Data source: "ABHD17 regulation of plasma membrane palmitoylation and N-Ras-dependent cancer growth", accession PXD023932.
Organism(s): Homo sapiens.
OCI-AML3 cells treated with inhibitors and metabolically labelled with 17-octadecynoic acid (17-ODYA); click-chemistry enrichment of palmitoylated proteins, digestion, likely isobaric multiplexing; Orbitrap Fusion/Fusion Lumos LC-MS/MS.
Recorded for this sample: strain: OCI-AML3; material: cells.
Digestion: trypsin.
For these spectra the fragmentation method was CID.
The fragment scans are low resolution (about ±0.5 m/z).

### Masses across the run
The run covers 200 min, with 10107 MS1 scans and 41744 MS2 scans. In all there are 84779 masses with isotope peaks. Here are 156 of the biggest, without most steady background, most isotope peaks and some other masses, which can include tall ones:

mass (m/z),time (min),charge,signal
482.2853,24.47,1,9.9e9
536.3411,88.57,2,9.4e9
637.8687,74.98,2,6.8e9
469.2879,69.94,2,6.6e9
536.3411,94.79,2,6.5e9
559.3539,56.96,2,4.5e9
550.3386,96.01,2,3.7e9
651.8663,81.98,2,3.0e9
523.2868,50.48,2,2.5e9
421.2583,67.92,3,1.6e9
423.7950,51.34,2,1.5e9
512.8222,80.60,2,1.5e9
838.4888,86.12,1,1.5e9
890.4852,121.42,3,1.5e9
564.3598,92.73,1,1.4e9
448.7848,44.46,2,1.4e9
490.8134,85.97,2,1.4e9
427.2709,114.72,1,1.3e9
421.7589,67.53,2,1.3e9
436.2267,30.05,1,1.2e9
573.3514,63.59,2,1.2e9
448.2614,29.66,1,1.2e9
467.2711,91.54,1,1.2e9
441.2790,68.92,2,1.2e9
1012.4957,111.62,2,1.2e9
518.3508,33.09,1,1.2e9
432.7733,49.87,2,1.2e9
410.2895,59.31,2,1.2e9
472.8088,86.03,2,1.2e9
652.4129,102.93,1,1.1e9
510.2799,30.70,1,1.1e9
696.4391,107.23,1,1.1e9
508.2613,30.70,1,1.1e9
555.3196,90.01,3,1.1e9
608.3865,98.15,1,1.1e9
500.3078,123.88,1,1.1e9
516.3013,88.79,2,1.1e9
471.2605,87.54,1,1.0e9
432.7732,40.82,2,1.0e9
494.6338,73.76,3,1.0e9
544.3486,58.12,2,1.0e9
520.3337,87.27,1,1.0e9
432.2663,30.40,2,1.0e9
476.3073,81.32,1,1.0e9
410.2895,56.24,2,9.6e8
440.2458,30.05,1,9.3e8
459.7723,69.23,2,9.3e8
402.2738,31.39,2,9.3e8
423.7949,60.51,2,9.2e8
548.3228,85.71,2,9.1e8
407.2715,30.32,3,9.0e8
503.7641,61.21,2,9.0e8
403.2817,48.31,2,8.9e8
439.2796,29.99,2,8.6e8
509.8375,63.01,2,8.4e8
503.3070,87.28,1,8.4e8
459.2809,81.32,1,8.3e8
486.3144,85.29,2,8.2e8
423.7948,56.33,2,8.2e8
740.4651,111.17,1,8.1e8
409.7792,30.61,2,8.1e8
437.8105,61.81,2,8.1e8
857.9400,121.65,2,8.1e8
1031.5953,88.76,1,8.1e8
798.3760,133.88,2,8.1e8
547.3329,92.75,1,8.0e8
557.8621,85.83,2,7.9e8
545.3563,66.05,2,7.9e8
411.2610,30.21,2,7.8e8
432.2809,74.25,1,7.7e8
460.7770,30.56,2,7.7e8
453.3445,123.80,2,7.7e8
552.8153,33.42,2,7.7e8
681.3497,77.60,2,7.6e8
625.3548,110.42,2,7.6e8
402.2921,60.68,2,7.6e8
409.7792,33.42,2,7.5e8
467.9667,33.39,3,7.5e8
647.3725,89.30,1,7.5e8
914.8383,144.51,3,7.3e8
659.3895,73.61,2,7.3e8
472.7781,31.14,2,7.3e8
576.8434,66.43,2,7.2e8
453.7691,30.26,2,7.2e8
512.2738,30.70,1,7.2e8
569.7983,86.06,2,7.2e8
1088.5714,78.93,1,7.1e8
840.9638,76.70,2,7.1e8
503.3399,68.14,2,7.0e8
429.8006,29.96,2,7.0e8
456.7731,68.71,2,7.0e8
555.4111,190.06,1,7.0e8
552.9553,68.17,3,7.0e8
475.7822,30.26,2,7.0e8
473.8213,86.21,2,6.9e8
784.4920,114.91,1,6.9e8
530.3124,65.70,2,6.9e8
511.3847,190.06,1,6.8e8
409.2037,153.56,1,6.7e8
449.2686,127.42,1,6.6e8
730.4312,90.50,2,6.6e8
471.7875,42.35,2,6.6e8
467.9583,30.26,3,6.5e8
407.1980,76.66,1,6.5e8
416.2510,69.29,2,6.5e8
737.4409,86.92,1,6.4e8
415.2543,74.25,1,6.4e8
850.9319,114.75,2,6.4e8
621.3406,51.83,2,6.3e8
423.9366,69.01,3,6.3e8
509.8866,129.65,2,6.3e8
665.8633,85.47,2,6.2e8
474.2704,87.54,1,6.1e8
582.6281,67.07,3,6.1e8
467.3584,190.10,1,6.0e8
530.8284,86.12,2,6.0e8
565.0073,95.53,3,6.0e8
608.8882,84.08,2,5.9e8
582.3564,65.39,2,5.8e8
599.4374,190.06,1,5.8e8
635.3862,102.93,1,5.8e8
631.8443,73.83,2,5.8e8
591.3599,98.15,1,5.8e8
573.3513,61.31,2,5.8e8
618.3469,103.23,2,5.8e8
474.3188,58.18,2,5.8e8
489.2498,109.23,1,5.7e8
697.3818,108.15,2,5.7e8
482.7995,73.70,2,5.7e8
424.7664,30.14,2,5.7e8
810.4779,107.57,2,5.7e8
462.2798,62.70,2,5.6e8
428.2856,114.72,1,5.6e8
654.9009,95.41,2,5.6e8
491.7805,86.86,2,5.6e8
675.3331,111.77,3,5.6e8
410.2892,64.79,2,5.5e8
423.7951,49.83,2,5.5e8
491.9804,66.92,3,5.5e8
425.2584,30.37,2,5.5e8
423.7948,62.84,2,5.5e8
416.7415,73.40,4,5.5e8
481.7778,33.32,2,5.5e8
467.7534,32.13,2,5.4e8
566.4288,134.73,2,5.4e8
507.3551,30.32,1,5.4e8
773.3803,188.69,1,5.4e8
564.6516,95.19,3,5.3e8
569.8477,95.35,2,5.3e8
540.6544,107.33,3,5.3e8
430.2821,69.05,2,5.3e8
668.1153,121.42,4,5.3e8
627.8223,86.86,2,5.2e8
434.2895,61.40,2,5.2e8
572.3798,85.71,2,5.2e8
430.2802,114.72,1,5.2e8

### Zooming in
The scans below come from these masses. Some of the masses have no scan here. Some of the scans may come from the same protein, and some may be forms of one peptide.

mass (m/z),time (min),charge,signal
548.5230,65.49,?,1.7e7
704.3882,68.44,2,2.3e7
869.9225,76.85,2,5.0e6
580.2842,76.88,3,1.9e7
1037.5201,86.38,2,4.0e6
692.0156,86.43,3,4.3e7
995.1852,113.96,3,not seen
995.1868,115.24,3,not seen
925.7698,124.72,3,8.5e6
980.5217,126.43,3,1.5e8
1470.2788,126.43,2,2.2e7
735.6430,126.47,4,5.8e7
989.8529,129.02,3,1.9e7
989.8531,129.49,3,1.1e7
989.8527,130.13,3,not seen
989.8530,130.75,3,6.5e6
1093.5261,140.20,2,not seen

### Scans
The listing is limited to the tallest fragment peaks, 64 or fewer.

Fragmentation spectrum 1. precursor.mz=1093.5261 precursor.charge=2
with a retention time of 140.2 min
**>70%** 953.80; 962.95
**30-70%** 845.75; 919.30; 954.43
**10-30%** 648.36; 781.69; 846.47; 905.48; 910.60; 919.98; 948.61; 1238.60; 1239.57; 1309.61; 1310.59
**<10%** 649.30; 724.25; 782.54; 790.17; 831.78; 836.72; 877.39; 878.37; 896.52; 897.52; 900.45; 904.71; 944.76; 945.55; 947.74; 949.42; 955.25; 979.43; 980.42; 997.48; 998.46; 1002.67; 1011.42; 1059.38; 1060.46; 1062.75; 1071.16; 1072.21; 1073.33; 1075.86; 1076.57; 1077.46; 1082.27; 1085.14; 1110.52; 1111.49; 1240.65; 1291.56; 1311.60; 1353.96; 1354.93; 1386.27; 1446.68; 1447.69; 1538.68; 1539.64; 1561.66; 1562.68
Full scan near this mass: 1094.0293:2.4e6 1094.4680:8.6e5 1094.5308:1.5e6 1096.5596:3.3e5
Labelled peaks: y7 at 877.39; y8 +A at 948.61; y9 +Q at 1076.57; y13 at 1538.68; b4 at 648.36; b6 +TF at 896.52; b7 +T at 997.48; b8 +L at 1110.52; b9 +Q at 1238.60; b10 +A at 1309.61; b11 +H at 1446.68; b12 +D at 1561.66; b12^2+ at 781.69; b13^2+ +Q at 845.75; b14^2+ +F at 919.30; b15^2+ +S at 962.95; b7-H2O at 979.43; b4 isotope at 649.30; y8 isotope at 949.42; b7 isotope at 998.46; y9 isotope at 1077.46
Best candidate: [TMT6plex]-AMTDTFTLQAHDQFSPF, probability 99%

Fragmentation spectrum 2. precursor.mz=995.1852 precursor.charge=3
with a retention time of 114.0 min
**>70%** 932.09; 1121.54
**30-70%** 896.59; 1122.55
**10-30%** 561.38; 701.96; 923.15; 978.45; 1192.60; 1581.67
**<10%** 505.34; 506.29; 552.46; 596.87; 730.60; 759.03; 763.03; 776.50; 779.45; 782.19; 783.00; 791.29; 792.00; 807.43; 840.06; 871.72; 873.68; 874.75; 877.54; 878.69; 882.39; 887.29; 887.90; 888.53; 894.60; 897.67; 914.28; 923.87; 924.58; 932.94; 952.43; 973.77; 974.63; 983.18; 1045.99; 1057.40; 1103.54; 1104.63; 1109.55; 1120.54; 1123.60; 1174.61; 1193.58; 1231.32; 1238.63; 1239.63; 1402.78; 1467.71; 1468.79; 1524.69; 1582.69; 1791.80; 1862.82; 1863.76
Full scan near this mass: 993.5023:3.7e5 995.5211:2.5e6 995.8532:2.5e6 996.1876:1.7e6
Labelled peaks: y2 +EK[TMT6plex] at 505.34; y5 +GTI at 776.50; y6 +T at 877.54; y8 +PM[Oxidation] at 1121.54; y8^2+ at 561.38; y9 +A at 1192.60; y9^2+ at 596.87; y11 +PL at 1402.78; y11^2+ at 701.96; y12^2+ +G at 730.60; y13^2+ +G at 759.03; b5 at 807.43; b8 +SSQ at 1109.55; b9 +E at 1238.63; b11 +TQ at 1467.71; b12 +G at 1524.69; b12^2+ at 763.03; b13 +G at 1581.67; b13^2+ at 791.29; b14^2+ +P at 840.06; b15 +L at 1791.80; b15^2+ at 896.59; b16 +A at 1862.82; b16^2+ at 932.09; y8-H2O at 1103.54; b16-H2O^2+ at 923.15; a5 at 779.45; y8 isotope at 1122.55; y9 isotope at 1193.58; b11 isotope at 1468.79; b13 isotope at 1582.69; b16 isotope at 1863.76
Best candidate: [TMT6plex]-YLS[Formyl]SVSSQETQGGPLAPM[Oxidation]TGTIEK[TMT6plex], probability 35% or [TMT6plex]-YLSS[Formyl]VSSQETQGGPLAPM[Oxidation]TGTIEK[TMT6plex], probability 35% or [TMT6plex]-YLSSVS[Formyl]SQETQGGPLAPM[Oxidation]TGTIEK[TMT6plex], probability 15%
These differ only in where the modification sits.

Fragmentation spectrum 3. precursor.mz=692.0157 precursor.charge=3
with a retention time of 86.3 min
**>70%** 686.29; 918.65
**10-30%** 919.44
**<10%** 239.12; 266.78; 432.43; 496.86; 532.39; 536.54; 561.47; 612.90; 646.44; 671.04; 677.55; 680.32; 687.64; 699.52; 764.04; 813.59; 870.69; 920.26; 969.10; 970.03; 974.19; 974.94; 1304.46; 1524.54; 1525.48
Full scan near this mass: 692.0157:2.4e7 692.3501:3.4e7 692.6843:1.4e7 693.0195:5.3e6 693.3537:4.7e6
Labelled peaks: y2 +K[TMT6plex]R at 532.39; y2^2+ at 266.78; y5^2+ +ESD at 432.43; y6^2+ +E at 496.86; y13^2+ at 918.65; y14^2+ +T at 969.10; y14^3+ at 646.44; b2 +HT at 239.12; b13-H2O at 1524.54; parent-H2O^3+ at 686.29; b13-H2O isotope at 1525.48
Best candidate: HTPLVEFEEEESDK[TMT6plex]R, probability 99%

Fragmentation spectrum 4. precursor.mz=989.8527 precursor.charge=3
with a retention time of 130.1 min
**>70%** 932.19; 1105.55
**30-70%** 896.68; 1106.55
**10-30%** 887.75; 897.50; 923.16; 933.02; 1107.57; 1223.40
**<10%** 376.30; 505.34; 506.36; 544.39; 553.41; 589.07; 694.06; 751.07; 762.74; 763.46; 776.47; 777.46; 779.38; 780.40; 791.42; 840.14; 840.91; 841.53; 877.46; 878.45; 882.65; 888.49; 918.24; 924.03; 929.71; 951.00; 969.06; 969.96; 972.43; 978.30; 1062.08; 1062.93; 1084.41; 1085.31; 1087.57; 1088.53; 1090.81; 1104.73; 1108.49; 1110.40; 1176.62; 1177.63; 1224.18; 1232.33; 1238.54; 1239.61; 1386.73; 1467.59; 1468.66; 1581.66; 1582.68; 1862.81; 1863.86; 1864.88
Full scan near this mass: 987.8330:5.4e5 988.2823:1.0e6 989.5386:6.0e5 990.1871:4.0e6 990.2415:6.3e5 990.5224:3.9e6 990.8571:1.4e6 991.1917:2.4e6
Labelled peaks: y1 +K[TMT6plex] at 376.30; y2 +E at 505.34; y5 +GTI at 776.47; y6 +T at 877.46; y8 +PM at 1105.55; y8^2+ at 553.41; y9 +A at 1176.62; y11 +PL at 1386.73; y11^2+ at 694.06; y13^2+ +GG at 751.07; b5 at 779.38; b9 at 1238.54; b11 +TQ at 1467.59; b12^2+ +G at 762.74; b13 +G at 1581.66; b13^2+ at 791.42; b14^2+ +P at 840.14; b15^2+ +L at 896.68; b16 +A at 1862.81; b16^2+ at 932.19; b16-H2O^2+ at 923.16; b15-H2O^2+ or b15-NH3^2+ at 887.75; y5 isotope at 777.46; b5 isotope at 780.40; y8 isotope at 1106.55; y9 isotope at 1177.63; b9 isotope at 1239.61; b11 isotope at 1468.66; b13 isotope at 1582.68
Best candidate: [TMT6plex]-YLSSVS[Formyl]SQETQGGPLAPMTGTIEK[TMT6plex], probability 35% or [TMT6plex]-YLSSVSS[Formyl]QETQGGPLAPMTGTIEK[TMT6plex], probability 35% or [TMT6plex]-YLS[Formyl]SVSSQETQGGPLAPMTGTIEK[TMT6plex], probability 5% or [TMT6plex]-YLSS[Formyl]VSSQETQGGPLAPMTGTIEK[TMT6plex], probability 5%
These differ only in where the modification sits.

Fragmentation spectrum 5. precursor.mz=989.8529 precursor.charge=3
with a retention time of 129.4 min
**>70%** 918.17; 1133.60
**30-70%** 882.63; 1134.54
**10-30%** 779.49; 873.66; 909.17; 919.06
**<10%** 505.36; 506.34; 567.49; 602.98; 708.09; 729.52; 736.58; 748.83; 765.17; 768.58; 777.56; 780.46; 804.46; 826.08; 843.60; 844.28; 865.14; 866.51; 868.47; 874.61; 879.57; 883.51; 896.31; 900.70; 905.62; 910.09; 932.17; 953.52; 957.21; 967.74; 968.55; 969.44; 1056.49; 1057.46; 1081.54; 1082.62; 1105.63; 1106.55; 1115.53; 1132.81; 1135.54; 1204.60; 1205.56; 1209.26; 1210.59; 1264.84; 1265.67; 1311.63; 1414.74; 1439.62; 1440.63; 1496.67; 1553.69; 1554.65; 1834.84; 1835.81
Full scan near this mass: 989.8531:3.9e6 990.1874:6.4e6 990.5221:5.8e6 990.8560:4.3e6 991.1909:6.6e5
Labelled peaks: y2 +EK[TMT6plex] at 505.36; y5 +GT[Formyl]I at 804.46; y8 +PMT at 1133.60; y8^2+ at 567.49; y9 +A at 1204.60; y9^2+ at 602.98; y11 +PL at 1414.74; y11^2+ at 708.09; y12^2+ +G at 736.58; y15^2+ +TQG at 879.57; b2 +[TMT6plex]-YL at 506.34; b5 +SSV at 779.49; b6 +S at 866.51; b7 +S at 953.52; b8 +Q at 1081.54; b9 +E at 1210.59; b10 +T at 1311.63; b11 +Q at 1439.62; b12 +G at 1496.67; b12^2+ at 748.83; b13 +G at 1553.69; b13^2+ at 777.56; b14^2+ +P at 826.08; b15^2+ +L at 882.63; b16 +A at 1834.84; b16^2+ at 918.17; y8-H2O at 1115.53; b15-H2O^2+ at 873.66; b16-H2O^2+ at 909.17; b5 isotope at 780.46; y8 isotope at 1134.54; y9 isotope at 1205.56; b11 isotope at 1440.63; b13 isotope at 1554.65; b16 isotope at 1835.81
Best candidate: [TMT6plex]-YLSSVSSQETQGGPLAPMTGT[Formyl]IEK[TMT6plex], probability 85%

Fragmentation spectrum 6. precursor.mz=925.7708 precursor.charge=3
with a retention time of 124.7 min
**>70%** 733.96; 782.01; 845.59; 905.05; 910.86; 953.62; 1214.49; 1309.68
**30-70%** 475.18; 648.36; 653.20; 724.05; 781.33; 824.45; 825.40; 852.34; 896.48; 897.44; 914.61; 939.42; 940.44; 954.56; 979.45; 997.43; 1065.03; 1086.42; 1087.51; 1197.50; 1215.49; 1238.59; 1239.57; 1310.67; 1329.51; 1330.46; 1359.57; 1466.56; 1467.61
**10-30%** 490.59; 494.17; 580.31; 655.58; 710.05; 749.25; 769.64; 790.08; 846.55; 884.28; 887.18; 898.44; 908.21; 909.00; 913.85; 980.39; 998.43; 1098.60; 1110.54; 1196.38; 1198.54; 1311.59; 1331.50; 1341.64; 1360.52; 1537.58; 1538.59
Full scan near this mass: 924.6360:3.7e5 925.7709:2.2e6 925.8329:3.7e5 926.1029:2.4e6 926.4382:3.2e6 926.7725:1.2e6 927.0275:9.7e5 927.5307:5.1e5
Against scan 1, the neutral mass is about 589.25 Da heavier. Recurring here: that scan's b4, b6, b7, b8, b9, b10, b12^2+ and b13^2+. Moved by the same mass: that scan's y7 to 1466.56 (y13 here), y8 to 1537.58 (y14 here).
Labelled peaks: y6 at 580.31; y8 +PF at 824.45; y9 +S[Formyl] at 939.42; y10 +F at 1086.42; y11 +Q at 1214.49; y12 +D at 1329.51; y13 +H at 1466.56; y13^2+ at 733.96; y14 +A at 1537.58; y14^2+ at 769.64; y19^3+ at 710.05; b4 at 648.36; b5 +T at 749.25; b6 +F at 896.48; b7 +T at 997.43; b8 +L at 1110.54; b9 +Q at 1238.59; b10 +A at 1309.68; b10^2+ at 655.58; b11^2+ +H at 724.05; b12^2+ +D at 781.33; b13^2+ +Q at 845.59; b17^2+ at 1098.60; b7-H2O at 979.45; y8 isotope at 825.40; b7-H2O isotope at 980.39; b7 isotope at 998.43; y10 isotope at 1087.51; y11 isotope at 1215.49; b9 isotope at 1239.57; b10 isotope at 1310.67; y12 isotope at 1330.46; y13 isotope at 1467.61; y14 isotope at 1538.59
Best candidate: [TMT6plex]-AMTDTFTLQAHDQFS[Formyl]PFSSSSGR, probability 75%

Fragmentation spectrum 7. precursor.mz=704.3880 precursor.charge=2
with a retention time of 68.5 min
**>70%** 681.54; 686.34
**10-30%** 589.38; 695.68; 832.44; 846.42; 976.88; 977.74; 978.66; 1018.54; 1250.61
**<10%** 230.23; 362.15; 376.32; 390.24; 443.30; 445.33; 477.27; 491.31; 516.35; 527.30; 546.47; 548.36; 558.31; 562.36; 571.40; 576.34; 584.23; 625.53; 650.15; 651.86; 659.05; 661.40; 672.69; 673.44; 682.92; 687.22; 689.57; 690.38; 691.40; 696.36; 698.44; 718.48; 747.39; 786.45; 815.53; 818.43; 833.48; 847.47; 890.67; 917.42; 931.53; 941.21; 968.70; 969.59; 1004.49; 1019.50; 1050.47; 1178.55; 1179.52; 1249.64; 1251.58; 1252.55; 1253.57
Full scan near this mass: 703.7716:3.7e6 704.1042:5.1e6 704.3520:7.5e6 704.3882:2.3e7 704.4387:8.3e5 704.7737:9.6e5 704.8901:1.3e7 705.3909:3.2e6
Labelled peaks: y1 +K[TMT6plex] at 376.32; y2 +S[Formyl] at 491.31; y3 +A at 562.36; y4 +V at 661.40; y5 +G at 718.48; y6 +N at 832.44; y7 +V at 931.53; y8 +S at 1018.54; b1 +[TMT6plex]-C[Carbamidomethyl] at 390.24; b2 +S at 477.27; b3 +V at 576.34; b4 +N at 690.38; b5 +G at 747.39; b6 +V at 846.42; b7 +A at 917.42; y6-NH3 at 815.53; b3-H2O at 558.31; b4-NH3 at 673.44; a1 at 362.15; a3 at 548.36; a6 at 818.43; a8 at 1004.49; parent-H2O^2+ at 695.68; b4 isotope at 691.40; y6 isotope at 833.48; b6 isotope at 847.47; y8 isotope at 1019.50
Best candidate: [TMT6plex]-C[Carbamidomethyl]SVNGVAS[Formyl]K[TMT6plex], probability 90%

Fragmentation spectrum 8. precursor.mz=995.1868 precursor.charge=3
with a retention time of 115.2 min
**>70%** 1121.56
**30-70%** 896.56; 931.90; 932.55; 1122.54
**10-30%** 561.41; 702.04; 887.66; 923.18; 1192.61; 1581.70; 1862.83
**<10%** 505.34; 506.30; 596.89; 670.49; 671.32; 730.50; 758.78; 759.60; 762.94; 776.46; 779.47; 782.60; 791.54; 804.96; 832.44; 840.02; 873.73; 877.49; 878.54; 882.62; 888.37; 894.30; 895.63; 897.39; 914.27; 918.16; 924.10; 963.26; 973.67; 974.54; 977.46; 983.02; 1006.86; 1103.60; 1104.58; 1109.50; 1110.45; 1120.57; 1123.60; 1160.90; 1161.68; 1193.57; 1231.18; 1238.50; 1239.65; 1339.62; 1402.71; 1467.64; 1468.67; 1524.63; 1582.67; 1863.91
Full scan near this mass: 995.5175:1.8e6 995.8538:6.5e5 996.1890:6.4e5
Labelled peaks: y2 +EK[TMT6plex] at 505.34; y5 +GTI at 776.46; y6 +T at 877.49; y8 +PM[Oxidation] at 1121.56; y8^2+ at 561.41; y9 +A at 1192.61; y9^2+ at 596.89; y11 +PL at 1402.71; y11^2+ at 702.04; y12^2+ +G at 730.50; y13^2+ +G at 758.78; b5 at 779.47; b6 +S[Formyl] at 894.30; b8 +SQ at 1109.50; b9 +E at 1238.50; b10 +T at 1339.62; b11 +Q at 1467.64; b12 +G at 1524.63; b12^2+ at 762.94; b13 +G at 1581.70; b13^2+ at 791.54; b14^2+ +P at 840.02; b15^2+ +L at 896.56; b16 +A at 1862.83; b16^2+ at 931.90; b15-H2O^2+ at 887.66; b16-H2O^2+ at 923.18; b8 isotope at 1110.45; y8 isotope at 1122.54; y9 isotope at 1193.57; b11 isotope at 1468.67; b13 isotope at 1582.67; b16 isotope at 1863.91
Best candidate: [TMT6plex]-YLSSVS[Formyl]SQETQGGPLAPM[Oxidation]TGTIEK[TMT6plex], probability 55% or [TMT6plex]-YLSSVSS[Formyl]QETQGGPLAPM[Oxidation]TGTIEK[TMT6plex], probability 15% or [TMT6plex]-YLS[Formyl]SVSSQETQGGPLAPM[Oxidation]TGTIEK[TMT6plex], probability 10% or [TMT6plex]-YLSS[Formyl]VSSQETQGGPLAPM[Oxidation]TGTIEK[TMT6plex], probability 10%
These differ only in where the modification sits.

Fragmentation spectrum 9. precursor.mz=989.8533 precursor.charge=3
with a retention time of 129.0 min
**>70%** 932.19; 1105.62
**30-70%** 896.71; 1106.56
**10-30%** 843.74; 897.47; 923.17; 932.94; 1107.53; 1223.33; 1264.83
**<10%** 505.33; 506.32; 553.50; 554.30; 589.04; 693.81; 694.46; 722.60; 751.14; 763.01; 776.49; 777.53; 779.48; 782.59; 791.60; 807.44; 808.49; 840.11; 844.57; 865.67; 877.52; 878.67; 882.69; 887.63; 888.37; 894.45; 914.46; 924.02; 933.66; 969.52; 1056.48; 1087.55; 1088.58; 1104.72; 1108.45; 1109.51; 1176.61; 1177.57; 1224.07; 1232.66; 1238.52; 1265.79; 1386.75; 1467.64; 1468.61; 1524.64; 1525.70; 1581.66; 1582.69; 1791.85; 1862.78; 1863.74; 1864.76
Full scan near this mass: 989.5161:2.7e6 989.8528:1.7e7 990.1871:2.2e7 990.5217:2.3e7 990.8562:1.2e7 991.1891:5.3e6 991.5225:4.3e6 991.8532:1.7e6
Labelled peaks: y2 +EK[TMT6plex] at 505.33; y5 +GTI at 776.49; y6 +T at 877.52; y8 +PM at 1105.62; y8^2+ at 553.50; y9 +A at 1176.61; y11 +PL at 1386.75; y12^2+ +G at 722.60; y13^2+ +G at 751.14; y15^2+ +TQ at 865.67; b2 +[TMT6plex]-YL at 506.32; b5 +S[Formyl]SV at 807.44; b6 +S at 894.45; b8 +SQ at 1109.51; b9 +E at 1238.52; b11 +TQ at 1467.64; b12 +G at 1524.64; b12^2+ at 763.01; b13 +G at 1581.66; b13^2+ at 791.60; b14^2+ +P at 840.11; b15 +L at 1791.85; b15^2+ at 896.71; b16 +A at 1862.78; b16^2+ at 932.19; b15-H2O^2+ at 887.63; b16-H2O^2+ at 923.17; a5 at 779.48; b22-H2O^2+ or y22-NH3^2+ at 1223.33; y5 isotope at 777.53; b5 isotope at 808.49; y8 isotope at 1106.56; y9 isotope at 1177.57; b12 isotope at 1525.70; b13 isotope at 1582.69; b16 isotope at 1863.74
Best candidate: [TMT6plex]-YLS[Formyl]SVSSQETQGGPLAPMTGTIEK[TMT6plex], probability 30% or [TMT6plex]-YLSS[Formyl]VSSQETQGGPLAPMTGTIEK[TMT6plex], probability 30% or [TMT6plex]-YLSSVS[Formyl]SQETQGGPLAPMTGTIEK[TMT6plex], probability 25%
These differ only in where the modification sits.

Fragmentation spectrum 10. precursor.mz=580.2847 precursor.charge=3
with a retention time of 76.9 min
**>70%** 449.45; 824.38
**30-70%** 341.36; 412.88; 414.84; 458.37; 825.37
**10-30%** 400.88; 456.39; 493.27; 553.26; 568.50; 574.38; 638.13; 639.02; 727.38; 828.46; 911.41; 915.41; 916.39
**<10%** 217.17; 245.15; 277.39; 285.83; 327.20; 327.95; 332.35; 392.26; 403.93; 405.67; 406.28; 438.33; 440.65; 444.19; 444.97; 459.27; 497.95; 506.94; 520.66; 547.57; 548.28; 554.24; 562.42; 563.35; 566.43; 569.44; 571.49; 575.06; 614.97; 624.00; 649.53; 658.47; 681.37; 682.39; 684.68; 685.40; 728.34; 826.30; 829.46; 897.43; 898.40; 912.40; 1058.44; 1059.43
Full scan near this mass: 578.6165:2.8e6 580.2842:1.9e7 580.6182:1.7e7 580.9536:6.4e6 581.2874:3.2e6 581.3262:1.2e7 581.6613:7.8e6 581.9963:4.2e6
Labelled peaks: y4 at 406.28; y5 +S at 493.27; y7 +FS at 727.38; y8 +P at 824.38; y8^2+ at 412.88; y9 +S at 911.41; y9^2+ at 456.39; y10 +F at 1058.44; b2 +[TMT6plex]-AH at 438.33; b3 +D at 553.26; b4 +Q at 681.37; b4^2+ at 341.36; b5 +F at 828.46; b5^2+ at 414.84; b6 +S at 915.41; b6^2+ at 458.37; b7^2+ +P at 506.94; b9^2+ +FS at 624.00; y8-H2O^2+ at 403.93; b6-H2O at 897.43; b7-H2O^2+ at 497.95; parent-H2O^3+ at 574.38; b3 isotope at 554.24; b4 isotope at 682.39; y7 isotope at 728.34; y8 isotope at 825.37; b5 isotope at 829.46; y9 isotope at 912.40; b6 isotope at 916.39; y10 isotope at 1059.43
Best candidate: [TMT6plex]-AHDQFSPFSSSSGR, probability 99%

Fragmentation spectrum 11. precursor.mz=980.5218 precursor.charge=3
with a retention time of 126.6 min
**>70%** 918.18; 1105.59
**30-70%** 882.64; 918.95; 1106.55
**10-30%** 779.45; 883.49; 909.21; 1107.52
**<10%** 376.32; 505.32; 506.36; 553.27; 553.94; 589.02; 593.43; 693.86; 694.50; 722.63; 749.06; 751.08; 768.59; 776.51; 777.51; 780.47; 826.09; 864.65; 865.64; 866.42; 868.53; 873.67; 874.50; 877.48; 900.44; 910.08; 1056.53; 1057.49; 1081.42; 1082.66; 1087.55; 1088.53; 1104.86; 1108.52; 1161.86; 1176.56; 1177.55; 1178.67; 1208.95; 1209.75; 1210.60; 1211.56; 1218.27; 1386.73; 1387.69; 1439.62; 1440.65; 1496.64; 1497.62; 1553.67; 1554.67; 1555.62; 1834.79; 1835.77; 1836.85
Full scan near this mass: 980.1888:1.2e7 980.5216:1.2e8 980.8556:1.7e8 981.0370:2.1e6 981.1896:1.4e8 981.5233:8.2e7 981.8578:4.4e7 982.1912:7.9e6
Relative to scan 5, the neutral mass is about 27.99 Da lighter. The peaks in common include that scan's b12^2+, b13, b13^2+, b14^2+, b15^2+, b16, b16^2+ and y2. Shifted by that mass, divided by the ion's charge: that scan's y5 to 776.51, y8 to 1105.59, y8^2+ to 553.27, y9 to 1176.56, y11 to 1386.73.
Labelled peaks: y1 +K[TMT6plex] at 376.32; y2 +E at 505.32; y5 +GTI at 776.51; y6 +T at 877.48; y8 +PM at 1105.59; y8^2+ at 553.27; y9 +A at 1176.56; y11 +PL at 1386.73; y11^2+ at 693.86; y12^2+ +G at 722.63; y13^2+ +G at 751.08; y15^2+ +TQ at 865.64; b3 +[TMT6plex]-YLS at 593.43; b5 +SV at 779.45; b9 at 1210.60; b11 +TQ at 1439.62; b12 +G at 1496.64; b12^2+ at 749.06; b13 +G at 1553.67; b13^2+ at 777.51; b14^2+ +P at 826.09; b15^2+ +L at 882.64; b16 +A at 1834.79; b16^2+ at 918.18; y8-H2O at 1087.55; b15-H2O^2+ at 873.67; b16-H2O^2+ at 909.21; b5 isotope at 780.47; y8 isotope at 1106.55; y9 isotope at 1177.55; b9 isotope at 1211.56; y11 isotope at 1387.69; b11 isotope at 1440.65; b13 isotope at 1554.67; b16 isotope at 1835.77
Best candidate: [TMT6plex]-YLSSVSSQETQGGPLAPMTGTIEK[TMT6plex], probability 99%

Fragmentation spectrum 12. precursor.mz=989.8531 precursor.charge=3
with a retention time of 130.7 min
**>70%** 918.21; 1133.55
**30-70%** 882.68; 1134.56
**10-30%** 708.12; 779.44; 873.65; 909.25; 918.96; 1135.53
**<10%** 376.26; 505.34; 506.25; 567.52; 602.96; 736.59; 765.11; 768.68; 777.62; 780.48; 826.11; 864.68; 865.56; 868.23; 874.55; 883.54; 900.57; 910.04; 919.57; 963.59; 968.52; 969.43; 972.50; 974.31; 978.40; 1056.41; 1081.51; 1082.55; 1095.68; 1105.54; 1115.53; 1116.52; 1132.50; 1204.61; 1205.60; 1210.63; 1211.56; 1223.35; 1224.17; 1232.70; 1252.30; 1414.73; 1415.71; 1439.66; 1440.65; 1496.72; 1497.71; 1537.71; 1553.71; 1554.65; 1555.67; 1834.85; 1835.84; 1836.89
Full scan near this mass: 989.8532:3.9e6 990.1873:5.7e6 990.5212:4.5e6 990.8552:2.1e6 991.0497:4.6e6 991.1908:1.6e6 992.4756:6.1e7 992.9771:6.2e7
Labelled peaks: y1 +K[TMT6plex] at 376.26; y2 +E at 505.34; y8 at 1133.55; y8^2+ at 567.52; y9 +A at 1204.61; y9^2+ at 602.96; y11 +PL at 1414.73; y11^2+ at 708.12; y12^2+ +G at 736.59; y13^2+ +G at 765.11; b5 at 779.44; b8 +SSQ at 1081.51; b9 +E at 1210.63; b11 +TQ at 1439.66; b12 +G at 1496.72; b13 +G at 1553.71; b14^2+ +P at 826.11; b15^2+ +L at 882.68; b16 +A at 1834.85; b16^2+ at 918.21; y8-H2O at 1115.53; b15-H2O^2+ at 873.65; b16-H2O^2+ at 909.25; b5 isotope at 780.48; y8 isotope at 1134.56; y9 isotope at 1205.60; b9 isotope at 1211.56; y11 isotope at 1415.71; b11 isotope at 1440.65; b13 isotope at 1554.65
Best candidate: [TMT6plex]-YLSSVSSQETQGGPLAPMTGT[Formyl]IEK[TMT6plex], probability 35%

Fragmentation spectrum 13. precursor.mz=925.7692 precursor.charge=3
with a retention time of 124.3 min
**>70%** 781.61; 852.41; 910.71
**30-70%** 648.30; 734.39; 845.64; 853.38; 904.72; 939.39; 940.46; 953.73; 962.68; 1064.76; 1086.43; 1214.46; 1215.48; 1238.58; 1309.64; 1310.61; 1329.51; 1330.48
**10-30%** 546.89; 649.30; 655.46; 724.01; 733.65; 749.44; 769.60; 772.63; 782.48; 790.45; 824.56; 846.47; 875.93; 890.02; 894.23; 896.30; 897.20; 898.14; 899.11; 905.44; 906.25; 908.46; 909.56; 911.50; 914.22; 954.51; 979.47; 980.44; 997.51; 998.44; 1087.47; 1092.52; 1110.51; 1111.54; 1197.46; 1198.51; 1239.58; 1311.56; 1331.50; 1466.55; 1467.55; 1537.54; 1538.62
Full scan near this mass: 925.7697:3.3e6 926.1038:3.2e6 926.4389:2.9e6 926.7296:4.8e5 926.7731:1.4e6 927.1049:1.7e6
Labelled peaks: y8 at 852.41; y9 +S at 939.39; y10 +F at 1086.43; y11 +Q at 1214.46; y12 +D at 1329.51; y13 +H at 1466.55; y13^2+ at 733.65; y14 +A at 1537.54; y14^2+ at 769.60; y16^2+ +LQ at 890.02; y19^2+ +TFT at 1064.76; b4 at 648.30; b5 +T at 749.44; b6 +F at 896.30; b7 +T at 997.51; b8 +L at 1110.51; b9 +Q at 1238.58; b10 +A at 1309.64; b11^2+ +H at 724.01; b12^2+ +D at 781.61; b13^2+ +Q at 845.64; b15^2+ +FS at 962.68; y11-NH3 at 1197.46; b7-H2O at 979.47; b8-H2O at 1092.52; b4 isotope at 649.30; y8 isotope at 853.38; b7-H2O isotope at 980.44; b7 isotope at 998.44; y10 isotope at 1087.47; b8 isotope at 1111.54; y11-NH3 isotope at 1198.51; y11 isotope at 1215.48; b9 isotope at 1239.58; b10 isotope at 1310.61; y12 isotope at 1330.48; y13 isotope at 1467.55; y14 isotope at 1538.62
Best candidate: [TMT6plex]-AMTDTFTLQAHDQFSPFSSSS[Formyl]GR, probability 25% or [TMT6plex]-AMTDTFTLQAHDQFSPFS[Formyl]SSSGR, probability 20% or [TMT6plex]-AMTDTFTLQAHDQFSPFSS[Formyl]SSGR, probability 20% or [TMT6plex]-AMTDTFTLQAHDQFSPFSSS[Formyl]SGR, probability 20%
These differ only in where the modification sits.

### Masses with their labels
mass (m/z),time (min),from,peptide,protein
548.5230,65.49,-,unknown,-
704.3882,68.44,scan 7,[TMT6plex]-C[Carbamidomethyl]SVNGVAS[Formyl]K[TMT6plex],MCCC1
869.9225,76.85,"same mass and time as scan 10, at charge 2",[TMT6plex]-AHDQFSPFSSSSGR,MCCC1
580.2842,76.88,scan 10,[TMT6plex]-AHDQFSPFSSSSGR,MCCC1
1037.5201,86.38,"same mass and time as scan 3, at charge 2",HTPLVEFEEEESDK[TMT6plex]R,MCCC1
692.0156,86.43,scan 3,HTPLVEFEEEESDK[TMT6plex]R,MCCC1
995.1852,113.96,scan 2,[TMT6plex]-YLS[Formyl]SVSSQETQGGPLAPM[Oxidation]TGTIEK[TMT6plex] (site uncertain),MCCC1
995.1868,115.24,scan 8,[TMT6plex]-YLSSVS[Formyl]SQETQGGPLAPM[Oxidation]TGTIEK[TMT6plex] (site uncertain),MCCC1
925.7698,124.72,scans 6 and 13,[TMT6plex]-AMTDTFTLQAHDQFS[Formyl]PFSSSSGR (uncertain),"MCCC1, if the peptide is right"
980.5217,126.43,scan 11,[TMT6plex]-YLSSVSSQETQGGPLAPMTGTIEK[TMT6plex],MCCC1
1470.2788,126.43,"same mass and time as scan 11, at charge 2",[TMT6plex]-YLSSVSSQETQGGPLAPMTGTIEK[TMT6plex],MCCC1
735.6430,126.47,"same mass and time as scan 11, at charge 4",[TMT6plex]-YLSSVSSQETQGGPLAPMTGTIEK[TMT6plex],MCCC1
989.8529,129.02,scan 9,[TMT6plex]-YLS[Formyl]SVSSQETQGGPLAPMTGTIEK[TMT6plex] (site uncertain),MCCC1
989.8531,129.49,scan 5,[TMT6plex]-YLSSVSSQETQGGPLAPMTGT[Formyl]IEK[TMT6plex],MCCC1
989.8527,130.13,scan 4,[TMT6plex]-YLSSVS[Formyl]SQETQGGPLAPMTGTIEK[TMT6plex] (site uncertain),MCCC1
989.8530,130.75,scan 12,[TMT6plex]-YLSSVSSQETQGGPLAPMTGT[Formyl]IEK[TMT6plex] (only a guess),"MCCC1, if the peptide is right"
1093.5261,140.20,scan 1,[TMT6plex]-AMTDTFTLQAHDQFSPF,MCCC1

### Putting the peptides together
- Scans 1, 2, 3, 4, 5, 7, 8, 9, 10, 11 and 13: 6 peptides of Methylcrotonoyl-CoA carboxylase subunit alpha, mitochondrial (MCCC1, Q96RQ3). These scans cover residues 521-543, 600-608, 636-659 and 708-722 of its 725 residues. Scans 6 and 12 may belong here too.